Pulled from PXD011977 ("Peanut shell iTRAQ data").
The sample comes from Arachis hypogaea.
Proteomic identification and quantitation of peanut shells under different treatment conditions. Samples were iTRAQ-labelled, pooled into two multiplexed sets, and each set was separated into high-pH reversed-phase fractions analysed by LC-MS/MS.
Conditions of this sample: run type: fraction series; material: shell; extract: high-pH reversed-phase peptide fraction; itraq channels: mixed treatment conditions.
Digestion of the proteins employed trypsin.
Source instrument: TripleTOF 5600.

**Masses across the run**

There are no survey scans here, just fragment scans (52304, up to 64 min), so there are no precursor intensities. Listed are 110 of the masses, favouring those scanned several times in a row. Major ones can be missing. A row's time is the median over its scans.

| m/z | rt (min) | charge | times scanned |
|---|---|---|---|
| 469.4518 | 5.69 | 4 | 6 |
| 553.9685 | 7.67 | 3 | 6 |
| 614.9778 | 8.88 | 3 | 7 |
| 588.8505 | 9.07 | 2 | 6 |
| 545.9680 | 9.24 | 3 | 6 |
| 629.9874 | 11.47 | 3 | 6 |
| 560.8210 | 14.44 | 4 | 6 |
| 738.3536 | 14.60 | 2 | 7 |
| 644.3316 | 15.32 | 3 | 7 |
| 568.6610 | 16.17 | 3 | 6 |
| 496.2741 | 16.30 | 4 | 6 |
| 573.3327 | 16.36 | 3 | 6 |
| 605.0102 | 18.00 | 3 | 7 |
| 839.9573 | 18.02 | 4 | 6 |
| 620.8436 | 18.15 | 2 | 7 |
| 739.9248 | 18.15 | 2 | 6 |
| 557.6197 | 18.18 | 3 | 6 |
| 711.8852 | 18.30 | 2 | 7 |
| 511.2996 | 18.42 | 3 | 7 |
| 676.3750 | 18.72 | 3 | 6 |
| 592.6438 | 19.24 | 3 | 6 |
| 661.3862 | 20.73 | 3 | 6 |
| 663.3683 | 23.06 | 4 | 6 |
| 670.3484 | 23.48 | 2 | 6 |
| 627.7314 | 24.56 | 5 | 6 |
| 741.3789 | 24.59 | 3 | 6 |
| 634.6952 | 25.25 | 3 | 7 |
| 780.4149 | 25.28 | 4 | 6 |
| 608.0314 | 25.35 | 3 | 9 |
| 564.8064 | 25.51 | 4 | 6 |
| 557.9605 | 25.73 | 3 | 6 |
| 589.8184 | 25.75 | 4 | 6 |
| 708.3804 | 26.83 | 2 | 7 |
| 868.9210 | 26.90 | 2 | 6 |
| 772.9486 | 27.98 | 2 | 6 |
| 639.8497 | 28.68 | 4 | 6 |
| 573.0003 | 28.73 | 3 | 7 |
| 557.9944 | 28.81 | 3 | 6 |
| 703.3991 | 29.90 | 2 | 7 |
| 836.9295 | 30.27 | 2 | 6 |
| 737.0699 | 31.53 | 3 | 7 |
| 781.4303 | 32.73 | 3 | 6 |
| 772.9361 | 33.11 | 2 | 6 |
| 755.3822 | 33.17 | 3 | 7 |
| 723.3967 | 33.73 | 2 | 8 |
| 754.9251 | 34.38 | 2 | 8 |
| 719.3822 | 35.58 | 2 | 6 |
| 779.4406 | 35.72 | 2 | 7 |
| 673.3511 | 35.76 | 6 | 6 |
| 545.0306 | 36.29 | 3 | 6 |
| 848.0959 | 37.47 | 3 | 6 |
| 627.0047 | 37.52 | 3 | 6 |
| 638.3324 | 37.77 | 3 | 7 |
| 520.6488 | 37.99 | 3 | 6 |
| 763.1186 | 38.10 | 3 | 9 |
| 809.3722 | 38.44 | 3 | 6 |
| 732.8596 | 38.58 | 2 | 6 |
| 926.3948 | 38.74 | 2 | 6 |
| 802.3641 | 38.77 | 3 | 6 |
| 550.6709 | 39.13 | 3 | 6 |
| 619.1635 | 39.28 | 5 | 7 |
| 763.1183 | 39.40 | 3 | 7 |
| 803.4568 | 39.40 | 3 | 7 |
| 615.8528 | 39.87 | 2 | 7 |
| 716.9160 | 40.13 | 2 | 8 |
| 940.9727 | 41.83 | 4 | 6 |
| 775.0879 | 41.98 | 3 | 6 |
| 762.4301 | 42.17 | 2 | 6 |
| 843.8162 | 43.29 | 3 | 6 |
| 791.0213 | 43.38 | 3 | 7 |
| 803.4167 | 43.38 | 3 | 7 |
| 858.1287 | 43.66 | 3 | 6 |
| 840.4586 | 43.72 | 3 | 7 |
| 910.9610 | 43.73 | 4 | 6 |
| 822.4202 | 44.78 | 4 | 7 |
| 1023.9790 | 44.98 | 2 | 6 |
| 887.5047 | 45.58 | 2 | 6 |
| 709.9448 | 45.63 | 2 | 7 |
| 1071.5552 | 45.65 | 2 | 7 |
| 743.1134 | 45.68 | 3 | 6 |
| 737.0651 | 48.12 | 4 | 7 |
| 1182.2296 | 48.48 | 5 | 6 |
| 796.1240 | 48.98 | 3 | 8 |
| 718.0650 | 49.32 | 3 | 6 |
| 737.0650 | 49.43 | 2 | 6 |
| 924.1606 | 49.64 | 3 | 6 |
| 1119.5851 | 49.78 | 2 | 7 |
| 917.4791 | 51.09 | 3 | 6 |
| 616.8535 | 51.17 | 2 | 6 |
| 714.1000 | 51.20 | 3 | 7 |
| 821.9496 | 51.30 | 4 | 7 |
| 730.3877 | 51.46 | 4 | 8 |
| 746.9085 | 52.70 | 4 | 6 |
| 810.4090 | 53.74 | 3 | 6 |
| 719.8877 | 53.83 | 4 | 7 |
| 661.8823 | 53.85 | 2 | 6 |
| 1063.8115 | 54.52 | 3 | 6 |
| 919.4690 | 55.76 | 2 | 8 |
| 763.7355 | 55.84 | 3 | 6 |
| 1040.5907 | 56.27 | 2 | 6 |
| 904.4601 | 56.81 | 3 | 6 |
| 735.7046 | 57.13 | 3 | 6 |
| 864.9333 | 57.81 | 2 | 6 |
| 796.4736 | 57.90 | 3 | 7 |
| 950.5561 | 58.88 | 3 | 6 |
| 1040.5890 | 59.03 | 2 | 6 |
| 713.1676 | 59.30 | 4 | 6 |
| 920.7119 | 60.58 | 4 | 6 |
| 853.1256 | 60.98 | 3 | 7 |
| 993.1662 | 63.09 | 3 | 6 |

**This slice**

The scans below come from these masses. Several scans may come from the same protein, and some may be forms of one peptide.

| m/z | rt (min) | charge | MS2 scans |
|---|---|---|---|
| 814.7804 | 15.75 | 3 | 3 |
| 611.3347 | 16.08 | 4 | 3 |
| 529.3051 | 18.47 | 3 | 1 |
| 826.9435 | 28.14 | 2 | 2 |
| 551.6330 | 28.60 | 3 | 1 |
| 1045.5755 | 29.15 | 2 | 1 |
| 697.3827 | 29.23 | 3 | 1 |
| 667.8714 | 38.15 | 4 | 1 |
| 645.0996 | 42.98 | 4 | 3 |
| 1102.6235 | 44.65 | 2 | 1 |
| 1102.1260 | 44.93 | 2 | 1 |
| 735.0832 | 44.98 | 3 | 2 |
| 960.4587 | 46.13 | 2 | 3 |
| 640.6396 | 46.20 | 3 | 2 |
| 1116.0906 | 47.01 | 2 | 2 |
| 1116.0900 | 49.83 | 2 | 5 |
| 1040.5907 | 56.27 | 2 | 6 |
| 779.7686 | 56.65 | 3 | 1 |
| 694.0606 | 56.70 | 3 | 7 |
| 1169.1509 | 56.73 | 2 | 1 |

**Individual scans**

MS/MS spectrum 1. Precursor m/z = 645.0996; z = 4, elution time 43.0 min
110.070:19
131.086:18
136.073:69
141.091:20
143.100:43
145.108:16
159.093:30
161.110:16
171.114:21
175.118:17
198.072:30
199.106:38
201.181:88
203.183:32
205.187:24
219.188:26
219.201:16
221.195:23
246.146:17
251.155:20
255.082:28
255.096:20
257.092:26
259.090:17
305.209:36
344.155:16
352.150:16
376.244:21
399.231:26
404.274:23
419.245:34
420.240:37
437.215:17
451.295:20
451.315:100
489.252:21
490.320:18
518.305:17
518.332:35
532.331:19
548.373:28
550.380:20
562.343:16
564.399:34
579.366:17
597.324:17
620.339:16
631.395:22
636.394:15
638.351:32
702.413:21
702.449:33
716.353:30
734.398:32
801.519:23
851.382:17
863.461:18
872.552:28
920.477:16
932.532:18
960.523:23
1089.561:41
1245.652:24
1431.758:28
Top candidate: (itraq8)-AVSATQ(deam)PPSTAQSNNAAQPK(itraq8)
Conf.: toss-up, 55%
From: CCHC-type domain-containing protein (Ahy_A04g021309, A0A445DJX0), if the peptide is right
Fragment annotation:
110.070:19 ?
131.086:18 ?
136.073:69 ?
141.091:20 ?
143.100:43 ?
145.108:16 ?
159.093:30 ?
161.110:16 ?
171.114:21 ?
175.118:17 ?
198.072:30 ?
199.106:38 ?
201.181:88 ?
203.183:32 ?
205.187:24 ?
219.188:26 ?
219.201:16 ?
221.195:23 ?
246.146:17 ?
251.155:20 ?
255.082:28 ?
255.096:20 ?
257.092:26 ?
259.090:17 ?
305.209:36 tag ion
344.155:16 ?
352.150:16 ?
376.244:21 b1
399.231:26 ?
404.274:23 ?
419.245:34 ?
420.240:37 ?
437.215:17 ?
451.295:20 ?
451.315:100 y1
489.252:21 ?
490.320:18 ?
518.305:17 ?
518.332:35 ?
532.331:19 ?
548.373:28 y2
550.380:20 ?
562.343:16 b3
564.399:34 ?
579.366:17 ?
597.324:17 ?
620.339:16 ?
631.395:22 ?
636.394:15 ?
638.351:32 ?
702.413:21 ?
702.449:33 ?
716.353:30 ?
734.398:32 ?
801.519:23 ?
851.382:17 ?
863.461:18 b6
872.552:28 ?
920.477:16 ?
932.532:18 y6
960.523:23 b7
1089.561:41 ?
1245.652:24 b10
1431.758:28 ?

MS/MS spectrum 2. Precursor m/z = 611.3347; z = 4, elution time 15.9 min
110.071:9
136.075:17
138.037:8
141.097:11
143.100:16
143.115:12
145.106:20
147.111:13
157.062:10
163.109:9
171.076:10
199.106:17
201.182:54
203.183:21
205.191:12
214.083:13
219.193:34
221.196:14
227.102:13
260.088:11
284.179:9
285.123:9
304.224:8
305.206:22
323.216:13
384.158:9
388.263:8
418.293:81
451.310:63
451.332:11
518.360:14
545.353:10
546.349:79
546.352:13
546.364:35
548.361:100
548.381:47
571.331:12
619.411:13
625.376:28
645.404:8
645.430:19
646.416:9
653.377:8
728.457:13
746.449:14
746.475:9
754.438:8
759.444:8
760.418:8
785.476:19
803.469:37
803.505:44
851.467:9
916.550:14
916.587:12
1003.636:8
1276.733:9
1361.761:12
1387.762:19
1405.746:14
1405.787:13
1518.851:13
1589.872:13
Top candidate: (itraq8)-LQVTGISSGSSDGAATSAPK(itraq8)
Conf.: very likely, 90%
From: Translation machinery-associated protein 22 (Ahy_A03g014081, A0A445DX75)
Fragment annotation:
110.071:9 ?
136.075:17 ?
138.037:8 ?
141.097:11 ?
143.100:16 ?
143.115:12 ?
145.106:20 ?
147.111:13 ?
157.062:10 ?
163.109:9 ?
171.076:10 ?
199.106:17 ?
201.182:54 ?
203.183:21 ?
205.191:12 ?
214.083:13 ?
219.193:34 ?
221.196:14 ?
227.102:13 ?
260.088:11 internal SDG
284.179:9 ?
285.123:9 ?
304.224:8 ?
305.206:22 ?
323.216:13 ?
384.158:9 ?
388.263:8 ?
418.293:81 b1
451.310:63 y1
451.332:11 ?
518.360:14 a2
545.353:10 ?
546.349:79 ?
546.352:13 b2
546.364:35 ?
548.361:100 y2
548.381:47 ?
571.331:12 ?
619.411:13 y3
625.376:28 ?
645.404:8 ?
645.430:19 b3
646.416:9 ?
653.377:8 ?
728.457:13 b4-H2O
746.449:14 ?
746.475:9 b4
754.438:8 ?
759.444:8 ?
760.418:8 ?
785.476:19 b5-H2O
803.469:37 ?
803.505:44 b5
851.467:9 ?
916.550:14 ?
916.587:12 b6
1003.636:8 ?
1276.733:9 ?
1361.761:12 ?
1387.762:19 ?
1405.746:14 ?
1405.787:13 ?
1518.851:13 ?
1589.872:13 ?

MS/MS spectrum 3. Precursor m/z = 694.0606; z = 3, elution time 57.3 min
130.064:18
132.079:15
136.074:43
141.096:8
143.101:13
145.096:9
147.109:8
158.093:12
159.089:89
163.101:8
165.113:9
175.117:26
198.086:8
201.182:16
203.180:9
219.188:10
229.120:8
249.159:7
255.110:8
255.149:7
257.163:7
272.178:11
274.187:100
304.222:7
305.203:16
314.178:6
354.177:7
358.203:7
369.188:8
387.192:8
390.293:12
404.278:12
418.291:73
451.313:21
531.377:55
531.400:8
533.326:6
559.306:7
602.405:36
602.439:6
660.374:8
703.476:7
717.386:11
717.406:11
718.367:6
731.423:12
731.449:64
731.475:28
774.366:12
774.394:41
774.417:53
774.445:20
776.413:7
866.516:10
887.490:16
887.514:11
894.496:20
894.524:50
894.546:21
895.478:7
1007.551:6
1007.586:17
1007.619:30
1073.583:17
Top candidate: (itraq8)-IIAEYIWIGGTGIDVR
Conf.: near certain, 99%
From: Glutamine synthetase (Ahy_A04g021317, A0A445DJX1)
Fragment annotation:
130.064:18 ?
132.079:15 ?
136.074:43 immonium Y
141.096:8 ?
143.101:13 ?
145.096:9 ?
147.109:8 ?
158.093:12 y1-NH3
159.089:89 immonium W
163.101:8 ?
165.113:9 ?
175.117:26 y1
198.086:8 ?
201.182:16 ?
203.180:9 ?
219.188:10 ?
229.120:8 ?
249.159:7 ?
255.110:8 ?
255.149:7 ?
257.163:7 y2-NH3
272.178:11 ?
274.187:100 y2
304.222:7 ?
305.203:16 ?
314.178:6 ?
354.177:7 ?
358.203:7 ?
369.188:8 ?
387.192:8 ?
390.293:12 ?
404.278:12 ?
418.291:73 b1
451.313:21 ?
531.377:55 b2
531.400:8 ?
533.326:6 ?
559.306:7 ?
602.405:36 ?
602.439:6 ?
660.374:8 y6
703.476:7 ?
717.386:11 y7
717.406:11 ?
718.367:6 ?
731.423:12 ?
731.449:64 b4
731.475:28 ?
774.366:12 ?
774.394:41 ?
774.417:53 y8
774.445:20 ?
776.413:7 ?
866.516:10 ?
887.490:16 y9
887.514:11 ?
894.496:20 ?
894.524:50 b5
894.546:21 ?
895.478:7 ?
1007.551:6 ?
1007.586:17 ?
1007.619:30 b6
1073.583:17 y10

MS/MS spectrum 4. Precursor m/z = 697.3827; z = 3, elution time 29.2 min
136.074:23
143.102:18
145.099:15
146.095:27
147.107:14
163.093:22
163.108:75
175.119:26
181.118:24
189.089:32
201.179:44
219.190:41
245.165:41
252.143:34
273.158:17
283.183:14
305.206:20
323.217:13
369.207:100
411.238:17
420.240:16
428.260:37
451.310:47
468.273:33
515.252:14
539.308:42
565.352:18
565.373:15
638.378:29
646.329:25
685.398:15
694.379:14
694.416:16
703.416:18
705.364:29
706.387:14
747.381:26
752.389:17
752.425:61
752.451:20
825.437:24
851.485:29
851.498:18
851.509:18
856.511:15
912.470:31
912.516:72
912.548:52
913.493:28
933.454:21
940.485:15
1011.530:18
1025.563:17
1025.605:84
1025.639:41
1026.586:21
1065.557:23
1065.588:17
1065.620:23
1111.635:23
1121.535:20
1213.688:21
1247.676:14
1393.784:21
Top candidate: (itraq8)-YAVNVVDISMENK(itraq8)
Conf.: near certain, 99%
From: Mitochondrial Rho GTPase (DS421_19g652850, A0A6B9V6X6)
Fragment annotation:
136.074:23 immonium Y
143.102:18 ?
145.099:15 ?
146.095:27 ?
147.107:14 ?
163.093:22 ?
163.108:75 ?
175.119:26 ?
181.118:24 ?
189.089:32 ?
201.179:44 ?
219.190:41 ?
245.165:41 ?
252.143:34 ?
273.158:17 ?
283.183:14 y2(2+)
305.206:20 ?
323.217:13 ?
369.207:100 ?
411.238:17 ?
420.240:16 ?
428.260:37 ?
451.310:47 y1
468.273:33 b1
515.252:14 ?
539.308:42 b2
565.352:18 y2
565.373:15 ?
638.378:29 b3
646.329:25 ?
685.398:15 ?
694.379:14 ?
694.416:16 y3
703.416:18 ?
705.364:29 ?
706.387:14 ?
747.381:26 ?
752.389:17 ?
752.425:61 b4
752.451:20 ?
825.437:24 y4
851.485:29 ?
851.498:18 b5
851.509:18 ?
856.511:15 ?
912.470:31 y5
912.516:72 ?
912.548:52 ?
913.493:28 ?
933.454:21 ?
940.485:15 ?
1011.530:18 ?
1025.563:17 y6
1025.605:84 ?
1025.639:41 ?
1026.586:21 ?
1065.557:23 ?
1065.588:17 b7
1065.620:23 ?
1111.635:23 ?
1121.535:20 ?
1213.688:21 ?
1247.676:14 b9-H2O
1393.784:21 ?

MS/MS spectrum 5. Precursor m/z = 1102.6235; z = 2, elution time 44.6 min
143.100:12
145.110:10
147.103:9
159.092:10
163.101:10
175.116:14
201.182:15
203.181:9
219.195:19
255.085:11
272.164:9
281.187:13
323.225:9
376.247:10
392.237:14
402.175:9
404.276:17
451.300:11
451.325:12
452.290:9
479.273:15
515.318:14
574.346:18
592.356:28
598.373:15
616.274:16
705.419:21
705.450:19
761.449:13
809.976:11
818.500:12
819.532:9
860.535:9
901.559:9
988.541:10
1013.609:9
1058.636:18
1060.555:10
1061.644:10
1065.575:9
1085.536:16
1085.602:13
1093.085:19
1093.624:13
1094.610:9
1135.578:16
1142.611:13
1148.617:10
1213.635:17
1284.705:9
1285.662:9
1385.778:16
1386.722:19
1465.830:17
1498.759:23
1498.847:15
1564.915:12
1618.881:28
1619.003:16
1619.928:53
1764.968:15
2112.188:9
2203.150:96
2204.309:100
Top candidate: (itraq8)-SSLIITAAAENFPVNVPR as its M+1 isotope
Conf.: very likely, 85%
From: Mitochondrial Rho GTPase (DS421_19g652850, A0A6B9V6X6)
Fragment annotation:
143.100:12 ?
145.110:10 ?
147.103:9 ?
159.092:10 ?
163.101:10 ?
175.116:14 y1
201.182:15 ?
203.181:9 ?
219.195:19 ?
255.085:11 ?
272.164:9 ?
281.187:13 ?
323.225:9 ?
376.247:10 ?
392.237:14 b1
402.175:9 ?
404.276:17 ?
451.300:11 ?
451.325:12 ?
452.290:9 ?
479.273:15 b2
515.318:14 ?
574.346:18 b3-H2O
592.356:28 b3
598.373:15 ?
616.274:16 ?
705.419:21 ?
705.450:19 b4
761.449:13 ?
809.976:11 ?
818.500:12 ?
819.532:9 ?
860.535:9 ?
901.559:9 b6-H2O
988.541:10 ?
1013.609:9 ?
1058.636:18 ?
1060.555:10 ?
1061.644:10 b8
1065.575:9 ?
1085.536:16 ?
1085.602:13 ?
1093.085:19 ?
1093.624:13 p-NH3(2+)
1094.610:9 ?
1135.578:16 ?
1142.611:13 y10
1148.617:10 ?
1213.635:17 y11
1284.705:9 ?
1285.662:9 ?
1385.778:16 ?
1386.722:19 ?
1465.830:17 ?
1498.759:23 ?
1498.847:15 ?
1564.915:12 ?
1618.881:28 ?
1619.003:16 ?
1619.928:53 ?
1764.968:15 ?
2112.188:9 ?
2203.150:96 ?
2204.309:100 ?

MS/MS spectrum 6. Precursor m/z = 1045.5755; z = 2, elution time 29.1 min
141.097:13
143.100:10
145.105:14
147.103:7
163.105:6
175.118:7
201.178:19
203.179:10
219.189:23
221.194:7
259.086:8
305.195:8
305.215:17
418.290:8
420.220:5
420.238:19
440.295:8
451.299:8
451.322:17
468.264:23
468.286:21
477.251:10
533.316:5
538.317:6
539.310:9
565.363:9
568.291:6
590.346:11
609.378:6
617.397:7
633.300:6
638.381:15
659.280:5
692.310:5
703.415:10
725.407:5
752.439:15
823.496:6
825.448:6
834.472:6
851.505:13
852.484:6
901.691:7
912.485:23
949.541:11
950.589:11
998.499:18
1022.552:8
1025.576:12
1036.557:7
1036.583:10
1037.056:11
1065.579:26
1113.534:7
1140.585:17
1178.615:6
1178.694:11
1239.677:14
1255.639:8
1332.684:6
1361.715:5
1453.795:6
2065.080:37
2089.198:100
Same neutral mass as scan 4, at another charge and at about the same time. Recurring here: that scan's b3, b4, b5, b7, y2, y4, y5 and y6.
Top candidate: (itraq8)-YAVNVVDISMENK(itraq8)
Conf.: near certain, 99%
From: Mitochondrial Rho GTPase (DS421_19g652850, A0A6B9V6X6)
Fragment annotation:
141.097:13 ?
143.100:10 ?
145.105:14 ?
147.103:7 ?
163.105:6 ?
175.118:7 ?
201.178:19 ?
203.179:10 ?
219.189:23 ?
221.194:7 ?
259.086:8 ?
305.195:8 ?
305.215:17 tag ion
418.290:8 ?
420.220:5 ?
420.238:19 ?
440.295:8 ?
451.299:8 ?
451.322:17 y1
468.264:23 ?
468.286:21 b1
477.251:10 ?
533.316:5 ?
538.317:6 ?
539.310:9 b2
565.363:9 y2
568.291:6 ?
590.346:11 ?
609.378:6 ?
617.397:7 ?
633.300:6 ?
638.381:15 b3
659.280:5 ?
692.310:5 ?
703.415:10 ?
725.407:5 ?
752.439:15 b4
823.496:6 ?
825.448:6 y4
834.472:6 b5-NH3
851.505:13 b5
852.484:6 ?
901.691:7 ?
912.485:23 y5
949.541:11 ?
950.589:11 b6
998.499:18 ?
1022.552:8 ?
1025.576:12 y6
1036.557:7 p-H2O(2+)
1036.583:10 ?
1037.056:11 p-NH3(2+)
1065.579:26 b7
1113.534:7 ?
1140.585:17 y7
1178.615:6 ?
1178.694:11 b8
1239.677:14 y8
1255.639:8 ?
1332.684:6 ?
1361.715:5 ?
1453.795:6 ?
2065.080:37 ?
2089.198:100 ?

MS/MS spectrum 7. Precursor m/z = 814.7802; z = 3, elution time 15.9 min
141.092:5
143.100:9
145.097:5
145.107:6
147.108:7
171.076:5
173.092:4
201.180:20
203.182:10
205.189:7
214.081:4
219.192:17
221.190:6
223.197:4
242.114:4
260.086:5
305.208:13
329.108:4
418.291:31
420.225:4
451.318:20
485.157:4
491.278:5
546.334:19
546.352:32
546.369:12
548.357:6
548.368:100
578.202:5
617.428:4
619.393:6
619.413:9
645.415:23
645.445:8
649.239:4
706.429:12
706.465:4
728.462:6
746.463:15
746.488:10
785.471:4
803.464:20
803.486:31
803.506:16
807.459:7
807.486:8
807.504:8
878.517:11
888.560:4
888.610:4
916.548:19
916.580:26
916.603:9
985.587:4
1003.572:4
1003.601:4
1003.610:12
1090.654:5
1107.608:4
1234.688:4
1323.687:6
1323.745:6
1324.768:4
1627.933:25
Same neutral mass as scan 2, at another charge and at about the same time. Recurring here: that scan's b1, b2, b3, b4, b6, y1, y2 and y3.
Top candidate: (itraq8)-LQVTGISSGSSDGAATSAPK(itraq8)
Conf.: near certain, 99%
From: Translation machinery-associated protein 22 (Ahy_A03g014081, A0A445DX75)
Fragment annotation:
141.092:5 ?
143.100:9 ?
145.097:5 internal AT-CO
145.107:6 ?
147.108:7 ?
171.076:5 ?
173.092:4 internal AT
201.180:20 ?
203.182:10 ?
205.189:7 ?
214.081:4 ?
219.192:17 ?
221.190:6 ?
223.197:4 ?
242.114:4 ?
260.086:5 internal SDG
305.208:13 ?
329.108:4 ?
418.291:31 b1
420.225:4 ?
451.318:20 y1
485.157:4 ?
491.278:5 ?
546.334:19 ?
546.352:32 b2
546.369:12 ?
548.357:6 ?
548.368:100 y2
578.202:5 ?
617.428:4 a3
619.393:6 ?
619.413:9 y3
645.415:23 b3
645.445:8 ?
649.239:4 ?
706.429:12 y4
706.465:4 ?
728.462:6 b4-H2O
746.463:15 b4
746.488:10 ?
785.471:4 b5-H2O
803.464:20 ?
803.486:31 b5
803.506:16 ?
807.459:7 ?
807.486:8 y5
807.504:8 ?
878.517:11 y6
888.560:4 ?
888.610:4 ?
916.548:19 ?
916.580:26 b6
916.603:9 ?
985.587:4 b7-H2O
1003.572:4 ?
1003.601:4 ?
1003.610:12 b7
1090.654:5 b8
1107.608:4 ?
1234.688:4 b10
1323.687:6 ?
1323.745:6 ?
1324.768:4 ?
1627.933:25 ?

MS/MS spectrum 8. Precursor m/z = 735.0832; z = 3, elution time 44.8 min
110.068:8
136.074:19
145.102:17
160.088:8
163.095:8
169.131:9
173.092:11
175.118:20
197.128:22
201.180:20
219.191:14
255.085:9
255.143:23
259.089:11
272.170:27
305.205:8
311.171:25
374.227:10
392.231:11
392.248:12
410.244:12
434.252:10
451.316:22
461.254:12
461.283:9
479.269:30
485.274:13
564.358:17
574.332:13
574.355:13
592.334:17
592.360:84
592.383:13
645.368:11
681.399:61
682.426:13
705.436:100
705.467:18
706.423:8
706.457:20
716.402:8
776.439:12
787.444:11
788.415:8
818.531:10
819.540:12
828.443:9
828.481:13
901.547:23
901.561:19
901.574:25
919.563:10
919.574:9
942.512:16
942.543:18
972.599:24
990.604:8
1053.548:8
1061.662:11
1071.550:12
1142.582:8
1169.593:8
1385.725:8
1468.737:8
Top candidate: (itraq8)-SSLIITAAAENFPVNVPR
Conf.: near certain, 99%
From: Mitochondrial Rho GTPase (DS421_19g652850, A0A6B9V6X6)
Fragment annotation:
110.068:8 ?
136.074:19 ?
145.102:17 ?
160.088:8 ?
163.095:8 ?
169.131:9 internal PV-CO
173.092:11 internal TA
175.118:20 y1
197.128:22 internal PV
201.180:20 ?
219.191:14 ?
255.085:9 ?
255.143:23 y2-NH3
259.089:11 ?
272.170:27 y2
305.205:8 ?
311.171:25 internal PVN
374.227:10 ?
392.231:11 ?
392.248:12 b1
410.244:12 ?
434.252:10 ?
451.316:22 ?
461.254:12 ?
461.283:9 ?
479.269:30 b2
485.274:13 y4
564.358:17 a3
574.332:13 ?
574.355:13 b3-H2O
592.334:17 ?
592.360:84 b3
592.383:13 ?
645.368:11 ?
681.399:61 y6
682.426:13 ?
705.436:100 b4
705.467:18 ?
706.423:8 ?
706.457:20 ?
716.402:8 ?
776.439:12 ?
787.444:11 ?
788.415:8 ?
818.531:10 b5
819.540:12 ?
828.443:9 ?
828.481:13 y7
901.547:23 ?
901.561:19 b6-H2O
901.574:25 ?
919.563:10 ?
919.574:9 b6
942.512:16 y8
942.543:18 ?
972.599:24 b7-H2O
990.604:8 b7
1053.548:8 y9-H2O
1061.662:11 b8
1071.550:12 y9
1142.582:8 y10
1169.593:8 ?
1385.725:8 y13
1468.737:8 ?

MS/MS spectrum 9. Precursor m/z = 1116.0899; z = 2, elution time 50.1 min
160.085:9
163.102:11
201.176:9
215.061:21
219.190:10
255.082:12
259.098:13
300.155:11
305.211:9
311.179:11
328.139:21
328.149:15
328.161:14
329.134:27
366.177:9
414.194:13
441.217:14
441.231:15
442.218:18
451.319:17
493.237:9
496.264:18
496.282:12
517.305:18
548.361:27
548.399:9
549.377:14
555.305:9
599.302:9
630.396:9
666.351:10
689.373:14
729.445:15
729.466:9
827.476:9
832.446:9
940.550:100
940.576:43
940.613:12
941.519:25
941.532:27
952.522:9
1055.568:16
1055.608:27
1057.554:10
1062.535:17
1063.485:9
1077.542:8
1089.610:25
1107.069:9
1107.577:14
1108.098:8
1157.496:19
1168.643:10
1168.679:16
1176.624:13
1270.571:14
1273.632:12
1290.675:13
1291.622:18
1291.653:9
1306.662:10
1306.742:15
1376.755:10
Top candidate: no reliable match

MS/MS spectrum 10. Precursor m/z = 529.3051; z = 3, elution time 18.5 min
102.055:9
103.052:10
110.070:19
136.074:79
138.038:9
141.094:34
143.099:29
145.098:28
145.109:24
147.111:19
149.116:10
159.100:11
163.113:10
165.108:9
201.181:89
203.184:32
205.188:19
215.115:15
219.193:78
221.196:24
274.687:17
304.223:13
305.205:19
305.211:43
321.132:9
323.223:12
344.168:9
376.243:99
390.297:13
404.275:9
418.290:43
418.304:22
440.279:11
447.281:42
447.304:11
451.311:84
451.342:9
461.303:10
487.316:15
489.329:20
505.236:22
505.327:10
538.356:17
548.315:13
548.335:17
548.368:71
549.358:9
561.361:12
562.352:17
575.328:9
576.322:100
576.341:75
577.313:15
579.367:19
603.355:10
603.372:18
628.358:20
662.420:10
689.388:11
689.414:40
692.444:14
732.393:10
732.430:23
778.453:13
Top candidate: (itraq8)-AAEIFSN(deam)PK(itraq8)
Conf.: likely, 80%
Close rivals: (itraq8)-AAEIFSNPK(itraq8) as its M+1 isotope [long shot, 10%]
From: Glutamine synthetase (Ahy_A04g021317, A0A445DJX1)
Fragment annotation, taking the likeliest candidate:
102.055:9 ?
103.052:10 ?
110.070:19 ?
136.074:79 ?
138.038:9 ?
141.094:34 ?
143.099:29 ?
145.098:28 ?
145.109:24 ?
147.111:19 ?
149.116:10 ?
159.100:11 ?
163.113:10 ?
165.108:9 ?
201.181:89 ?
203.184:32 ?
205.188:19 ?
215.115:15 ?
219.193:78 ?
221.196:24 ?
274.687:17 y2(2+)
304.223:13 ?
305.205:19 ?
305.211:43 tag ion
321.132:9 ?
323.223:12 ?
344.168:9 ?
376.243:99 b1
390.297:13 ?
404.275:9 ?
418.290:43 ?
418.304:22 ?
440.279:11 ?
447.281:42 b2
447.304:11 ?
451.311:84 y1
451.342:9 ?
461.303:10 ?
487.316:15 ?
489.329:20 ?
505.236:22 ?
505.327:10 ?
538.356:17 ?
548.315:13 ?
548.335:17 a3
548.368:71 y2
549.358:9 ?
561.361:12 ?
562.352:17 ?
575.328:9 ?
576.322:100 b3
576.341:75 ?
577.313:15 ?
579.367:19 ?
603.355:10 ?
603.372:18 ?
628.358:20 ?
662.420:10 ?
689.388:11 ?
689.414:40 b4
692.444:14 ?
732.393:10 ?
732.430:23 y4-H2O
778.453:13 ?

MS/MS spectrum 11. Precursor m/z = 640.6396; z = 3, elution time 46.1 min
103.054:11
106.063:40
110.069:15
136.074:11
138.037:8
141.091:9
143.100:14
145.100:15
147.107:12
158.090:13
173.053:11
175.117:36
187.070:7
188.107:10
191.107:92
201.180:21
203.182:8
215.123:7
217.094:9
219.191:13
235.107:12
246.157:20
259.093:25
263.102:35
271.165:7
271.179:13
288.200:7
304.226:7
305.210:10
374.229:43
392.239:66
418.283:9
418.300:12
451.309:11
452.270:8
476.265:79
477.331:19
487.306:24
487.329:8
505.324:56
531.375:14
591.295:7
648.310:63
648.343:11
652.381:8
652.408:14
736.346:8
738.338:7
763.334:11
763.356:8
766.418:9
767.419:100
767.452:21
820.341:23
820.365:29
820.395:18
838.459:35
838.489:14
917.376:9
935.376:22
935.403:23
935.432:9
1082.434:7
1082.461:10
Top candidate: (itraq8)-SIFDAFDGDGDGMLR
Conf.: near certain, 99%
From: Mitochondrial Rho GTPase (DS421_19g652850, A0A6B9V6X6)
Fragment annotation:
103.054:11 ?
106.063:40 ?
110.069:15 ?
136.074:11 ?
138.037:8 ?
141.091:9 ?
143.100:14 ?
145.100:15 ?
147.107:12 ?
158.090:13 y1-NH3
173.053:11 internal DG
175.117:36 y1
187.070:7 internal DA
188.107:10 ?
191.107:92 ?
201.180:21 ?
203.182:8 ?
215.123:7 ?
217.094:9 ?
219.191:13 ?
235.107:12 internal FD-CO
246.157:20 ?
259.093:25 ?
263.102:35 internal FD
271.165:7 ?
271.179:13 y2-NH3
288.200:7 y2
304.226:7 ?
305.210:10 tag ion
374.229:43 ?
392.239:66 b1
418.283:9 ?
418.300:12 ?
451.309:11 ?
452.270:8 ?
476.265:79 y4
477.331:19 a2
487.306:24 b2-H2O
487.329:8 ?
505.324:56 b2
531.375:14 ?
591.295:7 y5
648.310:63 y6
648.343:11 ?
652.381:8 ?
652.408:14 b3
736.346:8 ?
738.338:7 ?
763.334:11 y7
763.356:8 ?
766.418:9 ?
767.419:100 b4
767.452:21 ?
820.341:23 ?
820.365:29 y8
820.395:18 ?
838.459:35 b5
838.489:14 ?
917.376:9 y9-H2O
935.376:22 y9
935.403:23 ?
935.432:9 ?
1082.434:7 ?
1082.461:10 y10

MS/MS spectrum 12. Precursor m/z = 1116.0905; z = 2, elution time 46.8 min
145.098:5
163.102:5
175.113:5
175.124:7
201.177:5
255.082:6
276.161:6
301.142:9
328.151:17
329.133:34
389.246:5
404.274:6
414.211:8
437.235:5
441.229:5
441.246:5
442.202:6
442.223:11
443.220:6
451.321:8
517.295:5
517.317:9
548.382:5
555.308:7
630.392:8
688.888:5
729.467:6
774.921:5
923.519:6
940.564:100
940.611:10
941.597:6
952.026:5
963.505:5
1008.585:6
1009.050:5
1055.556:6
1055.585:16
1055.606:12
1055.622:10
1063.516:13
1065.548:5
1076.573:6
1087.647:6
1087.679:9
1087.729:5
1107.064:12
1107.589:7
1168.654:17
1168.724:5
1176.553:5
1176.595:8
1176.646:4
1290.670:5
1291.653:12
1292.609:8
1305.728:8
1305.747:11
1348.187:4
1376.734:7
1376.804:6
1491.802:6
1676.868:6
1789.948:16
Top candidate: unknown

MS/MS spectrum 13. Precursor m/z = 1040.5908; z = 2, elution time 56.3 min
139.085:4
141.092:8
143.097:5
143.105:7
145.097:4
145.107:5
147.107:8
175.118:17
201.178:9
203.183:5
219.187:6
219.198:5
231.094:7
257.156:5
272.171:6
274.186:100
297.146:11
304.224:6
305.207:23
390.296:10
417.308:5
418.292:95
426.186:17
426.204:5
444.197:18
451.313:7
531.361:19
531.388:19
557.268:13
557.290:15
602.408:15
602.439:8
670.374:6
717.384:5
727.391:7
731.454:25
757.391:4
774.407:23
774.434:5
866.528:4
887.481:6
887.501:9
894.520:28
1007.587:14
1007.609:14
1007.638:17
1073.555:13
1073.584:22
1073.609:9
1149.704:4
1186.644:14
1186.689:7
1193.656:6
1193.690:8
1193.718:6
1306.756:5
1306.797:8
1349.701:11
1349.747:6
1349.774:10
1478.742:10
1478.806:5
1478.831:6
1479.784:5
Same neutral mass as scan 3, at another charge. Recurring here: scan 3's b5, b6, y1, y2, y7, y8, y9 and y10.
Top candidate: (itraq8)-IIAEYIWIGGTGIDVR
Conf.: near certain, 99%
From: Glutamine synthetase (Ahy_A04g021317, A0A445DJX1)
Fragment annotation:
139.085:4 ?
141.092:8 ?
143.097:5 ?
143.105:7 ?
145.097:4 ?
145.107:5 ?
147.107:8 ?
175.118:17 y1
201.178:9 ?
203.183:5 ?
219.187:6 ?
219.198:5 ?
231.094:7 ?
257.156:5 y2-NH3
272.171:6 ?
274.186:100 y2
297.146:11 ?
304.224:6 ?
305.207:23 ?
390.296:10 a1
417.308:5 ?
418.292:95 b1
426.186:17 ?
426.204:5 ?
444.197:18 ?
451.313:7 ?
531.361:19 ?
531.388:19 b2
557.268:13 ?
557.290:15 ?
602.408:15 b3
602.439:8 ?
670.374:6 ?
717.384:5 y7
727.391:7 ?
731.454:25 b4
757.391:4 y8-NH3
774.407:23 y8
774.434:5 ?
866.528:4 a5
887.481:6 ?
887.501:9 y9
894.520:28 b5
1007.587:14 ?
1007.609:14 b6
1007.638:17 ?
1073.555:13 ?
1073.584:22 y10
1073.609:9 ?
1149.704:4 ?
1186.644:14 y11
1186.689:7 ?
1193.656:6 ?
1193.690:8 b7
1193.718:6 ?
1306.756:5 b8
1306.797:8 ?
1349.701:11 y12
1349.747:6 ?
1349.774:10 ?
1478.742:10 y13
1478.806:5 ?
1478.831:6 ?
1479.784:5 ?

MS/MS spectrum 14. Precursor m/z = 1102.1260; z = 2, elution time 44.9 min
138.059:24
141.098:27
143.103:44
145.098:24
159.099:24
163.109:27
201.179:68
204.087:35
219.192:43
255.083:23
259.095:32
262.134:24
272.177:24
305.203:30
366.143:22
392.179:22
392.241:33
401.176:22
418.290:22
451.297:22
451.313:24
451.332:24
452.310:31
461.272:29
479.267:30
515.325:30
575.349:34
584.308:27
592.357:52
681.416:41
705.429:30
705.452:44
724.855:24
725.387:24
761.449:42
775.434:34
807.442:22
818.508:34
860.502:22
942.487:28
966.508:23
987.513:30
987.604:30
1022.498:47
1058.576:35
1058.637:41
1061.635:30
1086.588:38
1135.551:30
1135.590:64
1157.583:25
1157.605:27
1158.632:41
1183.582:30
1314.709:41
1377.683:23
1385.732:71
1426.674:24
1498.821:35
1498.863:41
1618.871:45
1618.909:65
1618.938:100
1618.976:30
Same neutral mass as scan 8, at another charge and at about the same time. Recurring here: that scan's b1, b2, b3, b4 and y13.
Top candidate: (itraq8)-SSLIITAAAENFPVNVPR
Conf.: very likely, 90%
From: Mitochondrial Rho GTPase (DS421_19g652850, A0A6B9V6X6)
Fragment annotation:
138.059:24 ?
141.098:27 ?
143.103:44 ?
145.098:24 ?
159.099:24 ?
163.109:27 ?
201.179:68 ?
204.087:35 ?
219.192:43 ?
255.083:23 ?
259.095:32 ?
262.134:24 ?
272.177:24 ?
305.203:30 ?
366.143:22 ?
392.179:22 ?
392.241:33 b1
401.176:22 ?
418.290:22 ?
451.297:22 ?
451.313:24 ?
451.332:24 ?
452.310:31 ?
461.272:29 b2-H2O
479.267:30 b2
515.325:30 ?
575.349:34 ?
584.308:27 ?
592.357:52 b3
681.416:41 y6
705.429:30 ?
705.452:44 b4
724.855:24 ?
725.387:24 ?
761.449:42 ?
775.434:34 ?
807.442:22 ?
818.508:34 ?
860.502:22 ?
942.487:28 ?
966.508:23 ?
987.513:30 ?
987.604:30 ?
1022.498:47 ?
1058.576:35 ?
1058.637:41 ?
1061.635:30 b8
1086.588:38 ?
1135.551:30 ?
1135.590:64 ?
1157.583:25 ?
1157.605:27 ?
1158.632:41 ?
1183.582:30 ?
1314.709:41 ?
1377.683:23 ?
1385.732:71 y13
1426.674:24 ?
1498.821:35 y14
1498.863:41 ?
1618.871:45 ?
1618.909:65 ?
1618.938:100 ?
1618.976:30 ?

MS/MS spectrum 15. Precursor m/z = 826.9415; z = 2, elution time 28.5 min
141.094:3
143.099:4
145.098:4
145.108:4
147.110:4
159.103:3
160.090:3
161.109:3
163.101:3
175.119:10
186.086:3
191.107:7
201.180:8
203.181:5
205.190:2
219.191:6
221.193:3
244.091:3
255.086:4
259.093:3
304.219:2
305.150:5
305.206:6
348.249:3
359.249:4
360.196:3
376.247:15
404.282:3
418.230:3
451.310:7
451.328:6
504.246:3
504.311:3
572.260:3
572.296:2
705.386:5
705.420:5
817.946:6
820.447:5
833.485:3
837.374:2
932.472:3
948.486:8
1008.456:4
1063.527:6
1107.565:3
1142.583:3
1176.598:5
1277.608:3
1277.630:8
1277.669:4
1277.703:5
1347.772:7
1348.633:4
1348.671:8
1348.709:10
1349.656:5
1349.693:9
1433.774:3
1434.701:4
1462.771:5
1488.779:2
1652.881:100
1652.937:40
Top candidate: (itraq8)-ATIDQFANEALR
Conf.: near certain, 99%
From: Calcium-transporting ATPase (Ahy_Scaffold1g106997, A0A444WU16)
Fragment annotation:
141.094:3 ?
143.099:4 ?
145.098:4 ?
145.108:4 ?
147.110:4 ?
159.103:3 ?
160.090:3 ?
161.109:3 ?
163.101:3 ?
175.119:10 y1
186.086:3 ?
191.107:7 ?
201.180:8 ?
203.181:5 ?
205.190:2 ?
219.191:6 ?
221.193:3 ?
244.091:3 ?
255.086:4 ?
259.093:3 ?
304.219:2 ?
305.150:5 ?
305.206:6 ?
348.249:3 a1
359.249:4 ?
360.196:3 ?
376.247:15 b1
404.282:3 ?
418.230:3 ?
451.310:7 ?
451.328:6 ?
504.246:3 ?
504.311:3 ?
572.260:3 ?
572.296:2 ?
705.386:5 ?
705.420:5 b4
817.946:6 p-H2O(2+)
820.447:5 y7
833.485:3 ?
837.374:2 ?
932.472:3 ?
948.486:8 y8
1008.456:4 ?
1063.527:6 y9
1107.565:3 ?
1142.583:3 ?
1176.598:5 y10
1277.608:3 ?
1277.630:8 y11
1277.669:4 ?
1277.703:5 ?
1347.772:7 ?
1348.633:4 ?
1348.671:8 b10-NH3
1348.709:10 ?
1349.656:5 ?
1349.693:9 ?
1433.774:3 ?
1434.701:4 ?
1462.771:5 ?
1488.779:2 ?
1652.881:100 p
1652.937:40 ?

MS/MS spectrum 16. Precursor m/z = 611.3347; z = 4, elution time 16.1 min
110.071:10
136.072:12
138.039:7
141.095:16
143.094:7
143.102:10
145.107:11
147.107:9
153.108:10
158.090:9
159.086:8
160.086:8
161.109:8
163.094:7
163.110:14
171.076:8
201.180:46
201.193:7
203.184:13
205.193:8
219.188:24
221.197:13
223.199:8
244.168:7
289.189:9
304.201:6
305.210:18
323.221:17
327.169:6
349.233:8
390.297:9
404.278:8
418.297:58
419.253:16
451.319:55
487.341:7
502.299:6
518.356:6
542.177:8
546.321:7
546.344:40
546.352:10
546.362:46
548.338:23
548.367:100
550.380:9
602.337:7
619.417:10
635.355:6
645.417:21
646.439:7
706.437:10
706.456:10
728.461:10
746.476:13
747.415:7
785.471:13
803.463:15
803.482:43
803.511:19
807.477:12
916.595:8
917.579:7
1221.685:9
The same precursor as scan 2 and at about the same time. The peaks in common include that scan's b1, b2, b3, b4, b6, y1, y2 and y3.
Top candidate: (itraq8)-LQVTGISSGSSDGAATSAPK(itraq8)
Conf.: near certain, 99%
From: Translation machinery-associated protein 22 (Ahy_A03g014081, A0A445DX75)
Fragment annotation:
110.071:10 ?
136.072:12 ?
138.039:7 ?
141.095:16 ?
143.094:7 ?
143.102:10 ?
145.107:11 ?
147.107:9 ?
153.108:10 ?
158.090:9 ?
159.086:8 ?
160.086:8 ?
161.109:8 ?
163.094:7 ?
163.110:14 ?
171.076:8 ?
201.180:46 ?
201.193:7 ?
203.184:13 ?
205.193:8 ?
219.188:24 ?
221.197:13 ?
223.199:8 ?
244.168:7 ?
289.189:9 ?
304.201:6 ?
305.210:18 tag ion
323.221:17 ?
327.169:6 ?
349.233:8 ?
390.297:9 a1
404.278:8 ?
418.297:58 b1
419.253:16 ?
451.319:55 y1
487.341:7 ?
502.299:6 ?
518.356:6 a2
542.177:8 ?
546.321:7 ?
546.344:40 ?
546.352:10 b2
546.362:46 ?
548.338:23 ?
548.367:100 y2
550.380:9 ?
602.337:7 ?
619.417:10 y3
635.355:6 ?
645.417:21 b3
646.439:7 ?
706.437:10 y4
706.456:10 ?
728.461:10 b4-H2O
746.476:13 b4
747.415:7 ?
785.471:13 b5-H2O
803.463:15 ?
803.482:43 b5
803.511:19 ?
807.477:12 y5
916.595:8 b6
917.579:7 ?
1221.685:9 ?

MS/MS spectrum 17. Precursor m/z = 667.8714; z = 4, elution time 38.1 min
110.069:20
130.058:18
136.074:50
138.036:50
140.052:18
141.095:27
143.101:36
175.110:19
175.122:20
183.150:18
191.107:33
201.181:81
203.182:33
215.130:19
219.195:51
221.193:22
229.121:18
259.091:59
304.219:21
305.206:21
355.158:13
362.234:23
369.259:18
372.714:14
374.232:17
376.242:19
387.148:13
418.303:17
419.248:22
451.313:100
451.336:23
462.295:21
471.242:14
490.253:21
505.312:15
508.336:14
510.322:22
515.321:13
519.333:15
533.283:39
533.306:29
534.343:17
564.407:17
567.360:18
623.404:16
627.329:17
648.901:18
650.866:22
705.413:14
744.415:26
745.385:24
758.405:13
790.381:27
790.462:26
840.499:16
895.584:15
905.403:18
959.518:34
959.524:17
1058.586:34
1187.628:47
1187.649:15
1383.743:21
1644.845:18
Top candidate: (itraq8)-RAPDQSVELTNEAIEFLK(itraq8)
Conf.: near certain, 99%
From: Mitochondrial Rho GTPase (DS421_19g652850, A0A6B9V6X6)
Fragment annotation:
110.069:20 ?
130.058:18 ?
136.074:50 ?
138.036:50 ?
140.052:18 ?
141.095:27 ?
143.101:36 ?
175.110:19 ?
175.122:20 ?
183.150:18 ?
191.107:33 ?
201.181:81 ?
203.182:33 ?
215.130:19 ?
219.195:51 ?
221.193:22 ?
229.121:18 ?
259.091:59 ?
304.219:21 ?
305.206:21 ?
355.158:13 ?
362.234:23 ?
369.259:18 ?
372.714:14 b4(2+)
374.232:17 ?
376.242:19 ?
387.148:13 ?
418.303:17 ?
419.248:22 ?
451.313:100 y1
451.336:23 ?
462.295:21 ?
471.242:14 ?
490.253:21 ?
505.312:15 ?
508.336:14 ?
510.322:22 ?
515.321:13 b2-NH3
519.333:15 ?
533.283:39 ?
533.306:29 ?
534.343:17 ?
564.407:17 y2
567.360:18 ?
623.404:16 ?
627.329:17 ?
648.901:18 ?
650.866:22 b9(2+)
705.413:14 ?
744.415:26 ?
745.385:24 ?
758.405:13 b11(2+)
790.381:27 ?
790.462:26 ?
840.499:16 y4
895.584:15 ?
905.403:18 ?
959.518:34 b6
959.524:17 ?
1058.586:34 b7
1187.628:47 b8
1187.649:15 ?
1383.743:21 b10-H2O
1644.845:18 b12

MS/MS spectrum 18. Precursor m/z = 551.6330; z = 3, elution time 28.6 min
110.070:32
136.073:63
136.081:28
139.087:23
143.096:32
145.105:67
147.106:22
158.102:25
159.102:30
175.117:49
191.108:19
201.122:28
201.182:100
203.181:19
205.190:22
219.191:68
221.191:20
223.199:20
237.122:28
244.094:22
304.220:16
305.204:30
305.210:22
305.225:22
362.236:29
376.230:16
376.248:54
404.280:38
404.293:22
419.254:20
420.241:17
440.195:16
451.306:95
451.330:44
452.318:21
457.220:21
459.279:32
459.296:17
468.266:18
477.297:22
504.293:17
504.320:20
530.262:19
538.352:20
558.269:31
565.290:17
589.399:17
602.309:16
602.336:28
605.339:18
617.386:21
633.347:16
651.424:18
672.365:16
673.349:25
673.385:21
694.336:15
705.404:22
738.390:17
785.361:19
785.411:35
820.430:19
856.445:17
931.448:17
The same neutral mass as scan 15, at another charge and at about the same time. Shared peaks include that scan's b1, b4, y1 and y7.
Top candidate: (itraq8)-ATIDQFANEALR
Conf.: near certain, 99%
From: Calcium-transporting ATPase (Ahy_Scaffold1g106997, A0A444WU16)
Fragment annotation:
110.070:32 ?
136.073:63 ?
136.081:28 ?
139.087:23 ?
143.096:32 ?
145.105:67 ?
147.106:22 ?
158.102:25 ?
159.102:30 ?
175.117:49 y1
191.108:19 ?
201.122:28 ?
201.182:100 ?
203.181:19 ?
205.190:22 ?
219.191:68 ?
221.191:20 ?
223.199:20 ?
237.122:28 ?
244.094:22 ?
304.220:16 ?
305.204:30 ?
305.210:22 tag ion
305.225:22 ?
362.236:29 ?
376.230:16 ?
376.248:54 b1
404.280:38 ?
404.293:22 ?
419.254:20 ?
420.241:17 ?
440.195:16 ?
451.306:95 ?
451.330:44 ?
452.318:21 ?
457.220:21 ?
459.279:32 b2-H2O
459.296:17 ?
468.266:18 ?
477.297:22 b2
504.293:17 ?
504.320:20 ?
530.262:19 ?
538.352:20 ?
558.269:31 ?
565.290:17 ?
589.399:17 ?
602.309:16 ?
602.336:28 y5
605.339:18 ?
617.386:21 ?
633.347:16 ?
651.424:18 ?
672.365:16 ?
673.349:25 y6
673.385:21 ?
694.336:15 ?
705.404:22 b4
738.390:17 ?
785.361:19 ?
785.411:35 ?
820.430:19 y7
856.445:17 ?
931.448:17 y8-NH3

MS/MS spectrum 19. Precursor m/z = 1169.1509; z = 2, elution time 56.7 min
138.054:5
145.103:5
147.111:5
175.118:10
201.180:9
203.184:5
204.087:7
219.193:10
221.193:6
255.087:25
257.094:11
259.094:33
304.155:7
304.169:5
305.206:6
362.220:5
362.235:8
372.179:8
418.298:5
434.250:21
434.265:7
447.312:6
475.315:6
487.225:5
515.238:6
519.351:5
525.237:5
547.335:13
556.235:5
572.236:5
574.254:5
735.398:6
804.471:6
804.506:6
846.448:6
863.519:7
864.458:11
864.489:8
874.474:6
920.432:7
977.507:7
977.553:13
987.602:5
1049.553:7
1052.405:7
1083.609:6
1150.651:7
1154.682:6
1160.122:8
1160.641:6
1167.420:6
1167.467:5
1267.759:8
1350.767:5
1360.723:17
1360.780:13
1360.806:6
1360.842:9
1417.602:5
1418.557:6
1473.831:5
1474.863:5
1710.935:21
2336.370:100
Top candidate: (itraq8)-EITSELPIYLANSLNSLR
Conf.: very likely, 90%
From: threonine synthase (Ahy_Scaffold9g108573, A0A444WMV1)
Fragment annotation:
138.054:5 ?
145.103:5 ?
147.111:5 ?
175.118:10 y1
201.180:9 ?
203.184:5 ?
204.087:7 ?
219.193:10 ?
221.193:6 ?
255.087:25 ?
257.094:11 ?
259.094:33 ?
304.155:7 ?
304.169:5 ?
305.206:6 ?
362.220:5 ?
362.235:8 ?
372.179:8 ?
418.298:5 ?
434.250:21 b1
434.265:7 ?
447.312:6 ?
475.315:6 ?
487.225:5 ?
515.238:6 ?
519.351:5 a2
525.237:5 ?
547.335:13 b2
556.235:5 ?
572.236:5 ?
574.254:5 ?
735.398:6 ?
804.471:6 ?
804.506:6 ?
846.448:6 b5-H2O
863.519:7 ?
864.458:11 b5
864.489:8 ?
874.474:6 y8
920.432:7 ?
977.507:7 ?
977.553:13 b6
987.602:5 ?
1049.553:7 ?
1052.405:7 ?
1083.609:6 ?
1150.651:7 ?
1154.682:6 ?
1160.122:8 ?
1160.641:6 p-NH3(2+)
1167.420:6 ?
1167.467:5 ?
1267.759:8 ?
1350.767:5 b9
1360.723:17 ?
1360.780:13 y12
1360.806:6 ?
1360.842:9 ?
1417.602:5 ?
1418.557:6 ?
1473.831:5 y13
1474.863:5 ?
1710.935:21 ?
2336.370:100 ?

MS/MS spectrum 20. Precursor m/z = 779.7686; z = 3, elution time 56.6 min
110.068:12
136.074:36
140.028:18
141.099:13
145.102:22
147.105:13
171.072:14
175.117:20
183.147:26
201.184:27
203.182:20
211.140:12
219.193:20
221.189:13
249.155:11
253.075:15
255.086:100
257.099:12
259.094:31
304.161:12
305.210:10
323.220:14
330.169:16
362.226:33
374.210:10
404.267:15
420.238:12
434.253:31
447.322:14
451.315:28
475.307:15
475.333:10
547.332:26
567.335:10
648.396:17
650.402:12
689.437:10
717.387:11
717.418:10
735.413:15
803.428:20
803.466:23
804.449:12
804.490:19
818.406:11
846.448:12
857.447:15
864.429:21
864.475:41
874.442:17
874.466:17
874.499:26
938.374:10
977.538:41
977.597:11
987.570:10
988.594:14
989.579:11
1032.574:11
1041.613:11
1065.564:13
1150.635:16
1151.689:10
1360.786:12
Same neutral mass as scan 19, in a different charge state and at about the same time. Shared peaks include that scan's b1, b2, b6, y1 and y8.
Top candidate: (itraq8)-EITSELPIYLANSLNSLR
Conf.: near certain, 99%
From: threonine synthase (Ahy_Scaffold9g108573, A0A444WMV1)
Fragment annotation:
110.068:12 ?
136.074:36 immonium Y
140.028:18 ?
141.099:13 ?
145.102:22 ?
147.105:13 ?
171.072:14 ?
175.117:20 y1
183.147:26 ?
201.184:27 ?
203.182:20 ?
211.140:12 ?
219.193:20 ?
221.189:13 ?
249.155:11 ?
253.075:15 ?
255.086:100 ?
257.099:12 ?
259.094:31 ?
304.161:12 ?
305.210:10 tag ion
323.220:14 ?
330.169:16 ?
362.226:33 ?
374.210:10 ?
404.267:15 ?
420.238:12 ?
434.253:31 b1
447.322:14 ?
451.315:28 ?
475.307:15 ?
475.333:10 ?
547.332:26 b2
567.335:10 ?
648.396:17 ?
650.402:12 ?
689.437:10 ?
717.387:11 ?
717.418:10 ?
735.413:15 b4
803.428:20 y7
803.466:23 ?
804.449:12 ?
804.490:19 ?
818.406:11 ?
846.448:12 b5-H2O
857.447:15 y8-NH3
864.429:21 ?
864.475:41 ?
874.442:17 ?
874.466:17 y8
874.499:26 ?
938.374:10 ?
977.538:41 b6
977.597:11 ?
987.570:10 ?
988.594:14 ?
989.579:11 ?
1032.574:11 ?
1041.613:11 ?
1065.564:13 ?
1150.635:16 y10
1151.689:10 ?
1360.786:12 ?

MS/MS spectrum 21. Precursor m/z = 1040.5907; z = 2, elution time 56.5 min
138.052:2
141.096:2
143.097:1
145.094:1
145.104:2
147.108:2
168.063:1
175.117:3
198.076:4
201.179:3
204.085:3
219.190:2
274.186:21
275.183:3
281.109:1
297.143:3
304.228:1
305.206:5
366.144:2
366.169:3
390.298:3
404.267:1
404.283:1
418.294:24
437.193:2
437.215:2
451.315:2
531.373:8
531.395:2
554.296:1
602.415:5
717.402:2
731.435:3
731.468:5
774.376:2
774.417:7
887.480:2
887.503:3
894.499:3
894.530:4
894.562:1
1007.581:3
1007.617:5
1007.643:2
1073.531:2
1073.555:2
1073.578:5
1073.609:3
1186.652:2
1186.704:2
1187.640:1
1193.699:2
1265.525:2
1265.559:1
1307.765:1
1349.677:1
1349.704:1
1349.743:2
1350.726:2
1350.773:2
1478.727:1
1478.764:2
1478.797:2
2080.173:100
The same precursor as scan 13 and at about the same time. Recurring here: that scan's y1, y2, y8, y9, y10, y11, y12 and y13.
Top candidate: (itraq8)-IIAEYIWIGGTGIDVR
Conf.: near certain, 99%
From: Glutamine synthetase (Ahy_A04g021317, A0A445DJX1)
Fragment annotation:
138.052:2 ?
141.096:2 ?
143.097:1 ?
145.094:1 ?
145.104:2 ?
147.108:2 ?
168.063:1 ?
175.117:3 y1
198.076:4 ?
201.179:3 ?
204.085:3 ?
219.190:2 ?
274.186:21 y2
275.183:3 ?
281.109:1 ?
297.143:3 ?
304.228:1 ?
305.206:5 ?
366.144:2 ?
366.169:3 ?
390.298:3 a1
404.267:1 ?
404.283:1 ?
418.294:24 b1
437.193:2 ?
437.215:2 ?
451.315:2 ?
531.373:8 b2
531.395:2 ?
554.296:1 ?
602.415:5 b3
717.402:2 y7
731.435:3 ?
731.468:5 b4
774.376:2 ?
774.417:7 y8
887.480:2 ?
887.503:3 y9
894.499:3 ?
894.530:4 b5
894.562:1 ?
1007.581:3 ?
1007.617:5 b6
1007.643:2 ?
1073.531:2 ?
1073.555:2 ?
1073.578:5 y10
1073.609:3 ?
1186.652:2 y11
1186.704:2 ?
1187.640:1 ?
1193.699:2 b7
1265.525:2 ?
1265.559:1 ?
1307.765:1 ?
1349.677:1 ?
1349.704:1 y12
1349.743:2 ?
1350.726:2 ?
1350.773:2 ?
1478.727:1 ?
1478.764:2 y13
1478.797:2 ?
2080.173:100 p

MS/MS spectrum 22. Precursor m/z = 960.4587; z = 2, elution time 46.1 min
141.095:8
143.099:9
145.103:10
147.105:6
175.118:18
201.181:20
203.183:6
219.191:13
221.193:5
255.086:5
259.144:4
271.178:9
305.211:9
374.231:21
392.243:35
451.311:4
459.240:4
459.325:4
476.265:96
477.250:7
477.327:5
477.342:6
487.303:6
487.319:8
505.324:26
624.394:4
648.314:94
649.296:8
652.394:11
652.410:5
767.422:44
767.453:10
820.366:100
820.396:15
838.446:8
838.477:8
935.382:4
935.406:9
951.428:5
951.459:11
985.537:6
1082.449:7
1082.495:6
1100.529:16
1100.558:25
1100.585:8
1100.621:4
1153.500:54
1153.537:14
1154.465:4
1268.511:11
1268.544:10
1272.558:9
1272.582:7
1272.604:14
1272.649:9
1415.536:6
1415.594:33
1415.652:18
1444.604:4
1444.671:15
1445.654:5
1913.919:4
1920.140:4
Same neutral mass as scan 11, in a different charge state and at about the same time. The peaks in common include scan 11's b4, b5, y1, y4, y6, y8, y9 and y10.
Top candidate: (itraq8)-SIFDAFDGDGDGMLR
Conf.: near certain, 99%
From: Mitochondrial Rho GTPase (DS421_19g652850, A0A6B9V6X6)
Fragment annotation:
141.095:8 ?
143.099:9 ?
145.103:10 ?
147.105:6 ?
175.118:18 y1
201.181:20 ?
203.183:6 ?
219.191:13 ?
221.193:5 ?
255.086:5 ?
259.144:4 ?
271.178:9 y2-NH3
305.211:9 tag ion
374.231:21 ?
392.243:35 b1
451.311:4 ?
459.240:4 y4-NH3
459.325:4 ?
476.265:96 y4
477.250:7 ?
477.327:5 a2
477.342:6 ?
487.303:6 ?
487.319:8 b2-H2O
505.324:26 b2
624.394:4 a3
648.314:94 y6
649.296:8 ?
652.394:11 b3
652.410:5 ?
767.422:44 b4
767.453:10 ?
820.366:100 y8
820.396:15 ?
838.446:8 b5
838.477:8 ?
935.382:4 y9
935.406:9 ?
951.428:5 ?
951.459:11 p-H2O(2+)
985.537:6 b6
1082.449:7 y10
1082.495:6 ?
1100.529:16 ?
1100.558:25 b7
1100.585:8 ?
1100.621:4 ?
1153.500:54 y11
1153.537:14 ?
1154.465:4 ?
1268.511:11 y12
1268.544:10 ?
1272.558:9 ?
1272.582:7 ?
1272.604:14 b9
1272.649:9 ?
1415.536:6 ?
1415.594:33 y13
1415.652:18 ?
1444.604:4 ?
1444.671:15 b11
1445.654:5 ?
1913.919:4 ?
1920.140:4 ?

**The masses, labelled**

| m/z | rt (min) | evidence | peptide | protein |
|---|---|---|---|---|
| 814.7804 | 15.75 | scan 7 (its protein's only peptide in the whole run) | (itraq8)-LQVTGISSGSSDGAATSAPK(itraq8) | Translation machinery-associated protein 22 (A0A445DX75) (rests on one peptide) |
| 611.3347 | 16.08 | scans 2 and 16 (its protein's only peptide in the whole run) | (itraq8)-LQVTGISSGSSDGAATSAPK(itraq8) | Translation machinery-associated protein 22 (A0A445DX75) (rests on one peptide) |
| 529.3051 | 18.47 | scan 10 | (itraq8)-AAEIFSN(deam)PK(itraq8) (uncertain) | Glutamine synthetase (A0A445DJX1) |
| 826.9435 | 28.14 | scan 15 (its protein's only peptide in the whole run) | (itraq8)-ATIDQFANEALR | Calcium-transporting ATPase (A0A444WU16) (rests on one peptide) |
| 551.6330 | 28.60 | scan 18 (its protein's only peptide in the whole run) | (itraq8)-ATIDQFANEALR | Calcium-transporting ATPase (A0A444WU16) (rests on one peptide) |
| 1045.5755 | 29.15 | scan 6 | (itraq8)-YAVNVVDISMENK(itraq8) | Mitochondrial Rho GTPase (A0A6B9V6X6) |
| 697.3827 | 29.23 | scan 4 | (itraq8)-YAVNVVDISMENK(itraq8) | Mitochondrial Rho GTPase (A0A6B9V6X6) |
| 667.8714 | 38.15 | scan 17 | (itraq8)-RAPDQSVELTNEAIEFLK(itraq8) | Mitochondrial Rho GTPase (A0A6B9V6X6) |
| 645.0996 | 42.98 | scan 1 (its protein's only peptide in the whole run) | (itraq8)-AVSATQ(deam)PPSTAQSNNAAQPK(itraq8) (uncertain) | CCHC-type domain-containing protein (A0A445DJX0), if the peptide is right (rests on one peptide) |
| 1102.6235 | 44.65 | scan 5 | (itraq8)-SSLIITAAAENFPVNVPR as its M+1 isotope | Mitochondrial Rho GTPase (A0A6B9V6X6) |
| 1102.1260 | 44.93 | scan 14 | (itraq8)-SSLIITAAAENFPVNVPR | Mitochondrial Rho GTPase (A0A6B9V6X6) |
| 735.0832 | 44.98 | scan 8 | (itraq8)-SSLIITAAAENFPVNVPR | Mitochondrial Rho GTPase (A0A6B9V6X6) |
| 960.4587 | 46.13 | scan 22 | (itraq8)-SIFDAFDGDGDGMLR | Mitochondrial Rho GTPase (A0A6B9V6X6) |
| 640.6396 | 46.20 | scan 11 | (itraq8)-SIFDAFDGDGDGMLR | Mitochondrial Rho GTPase (A0A6B9V6X6) |
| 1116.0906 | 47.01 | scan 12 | unknown | - |
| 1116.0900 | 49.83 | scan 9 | unknown | - |
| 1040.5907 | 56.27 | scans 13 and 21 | (itraq8)-IIAEYIWIGGTGIDVR | Glutamine synthetase (A0A445DJX1) |
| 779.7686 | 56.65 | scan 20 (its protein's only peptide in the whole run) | (itraq8)-EITSELPIYLANSLNSLR | threonine synthase (A0A444WMV1) (rests on one peptide) |
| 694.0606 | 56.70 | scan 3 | (itraq8)-IIAEYIWIGGTGIDVR | Glutamine synthetase (A0A445DJX1) |
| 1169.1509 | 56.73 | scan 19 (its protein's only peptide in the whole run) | (itraq8)-EITSELPIYLANSLNSLR | threonine synthase (A0A444WMV1) (rests on one peptide) |

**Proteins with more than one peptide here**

- Scans 3, 10, 13 and 21: 2 peptides of Glutamine synthetase (Ahy_A04g021317, A0A445DJX1). These scans cover residues 79-94 and 170-178 of its 842 residues.
- Scans 4, 5, 6, 8, 11, 14, 17 and 22: 4 peptides of Mitochondrial Rho GTPase (DS421_19g652850, A0A6B9V6X6). These scans cover residues 30-47, 305-337 and 463-475 of its 671 residues.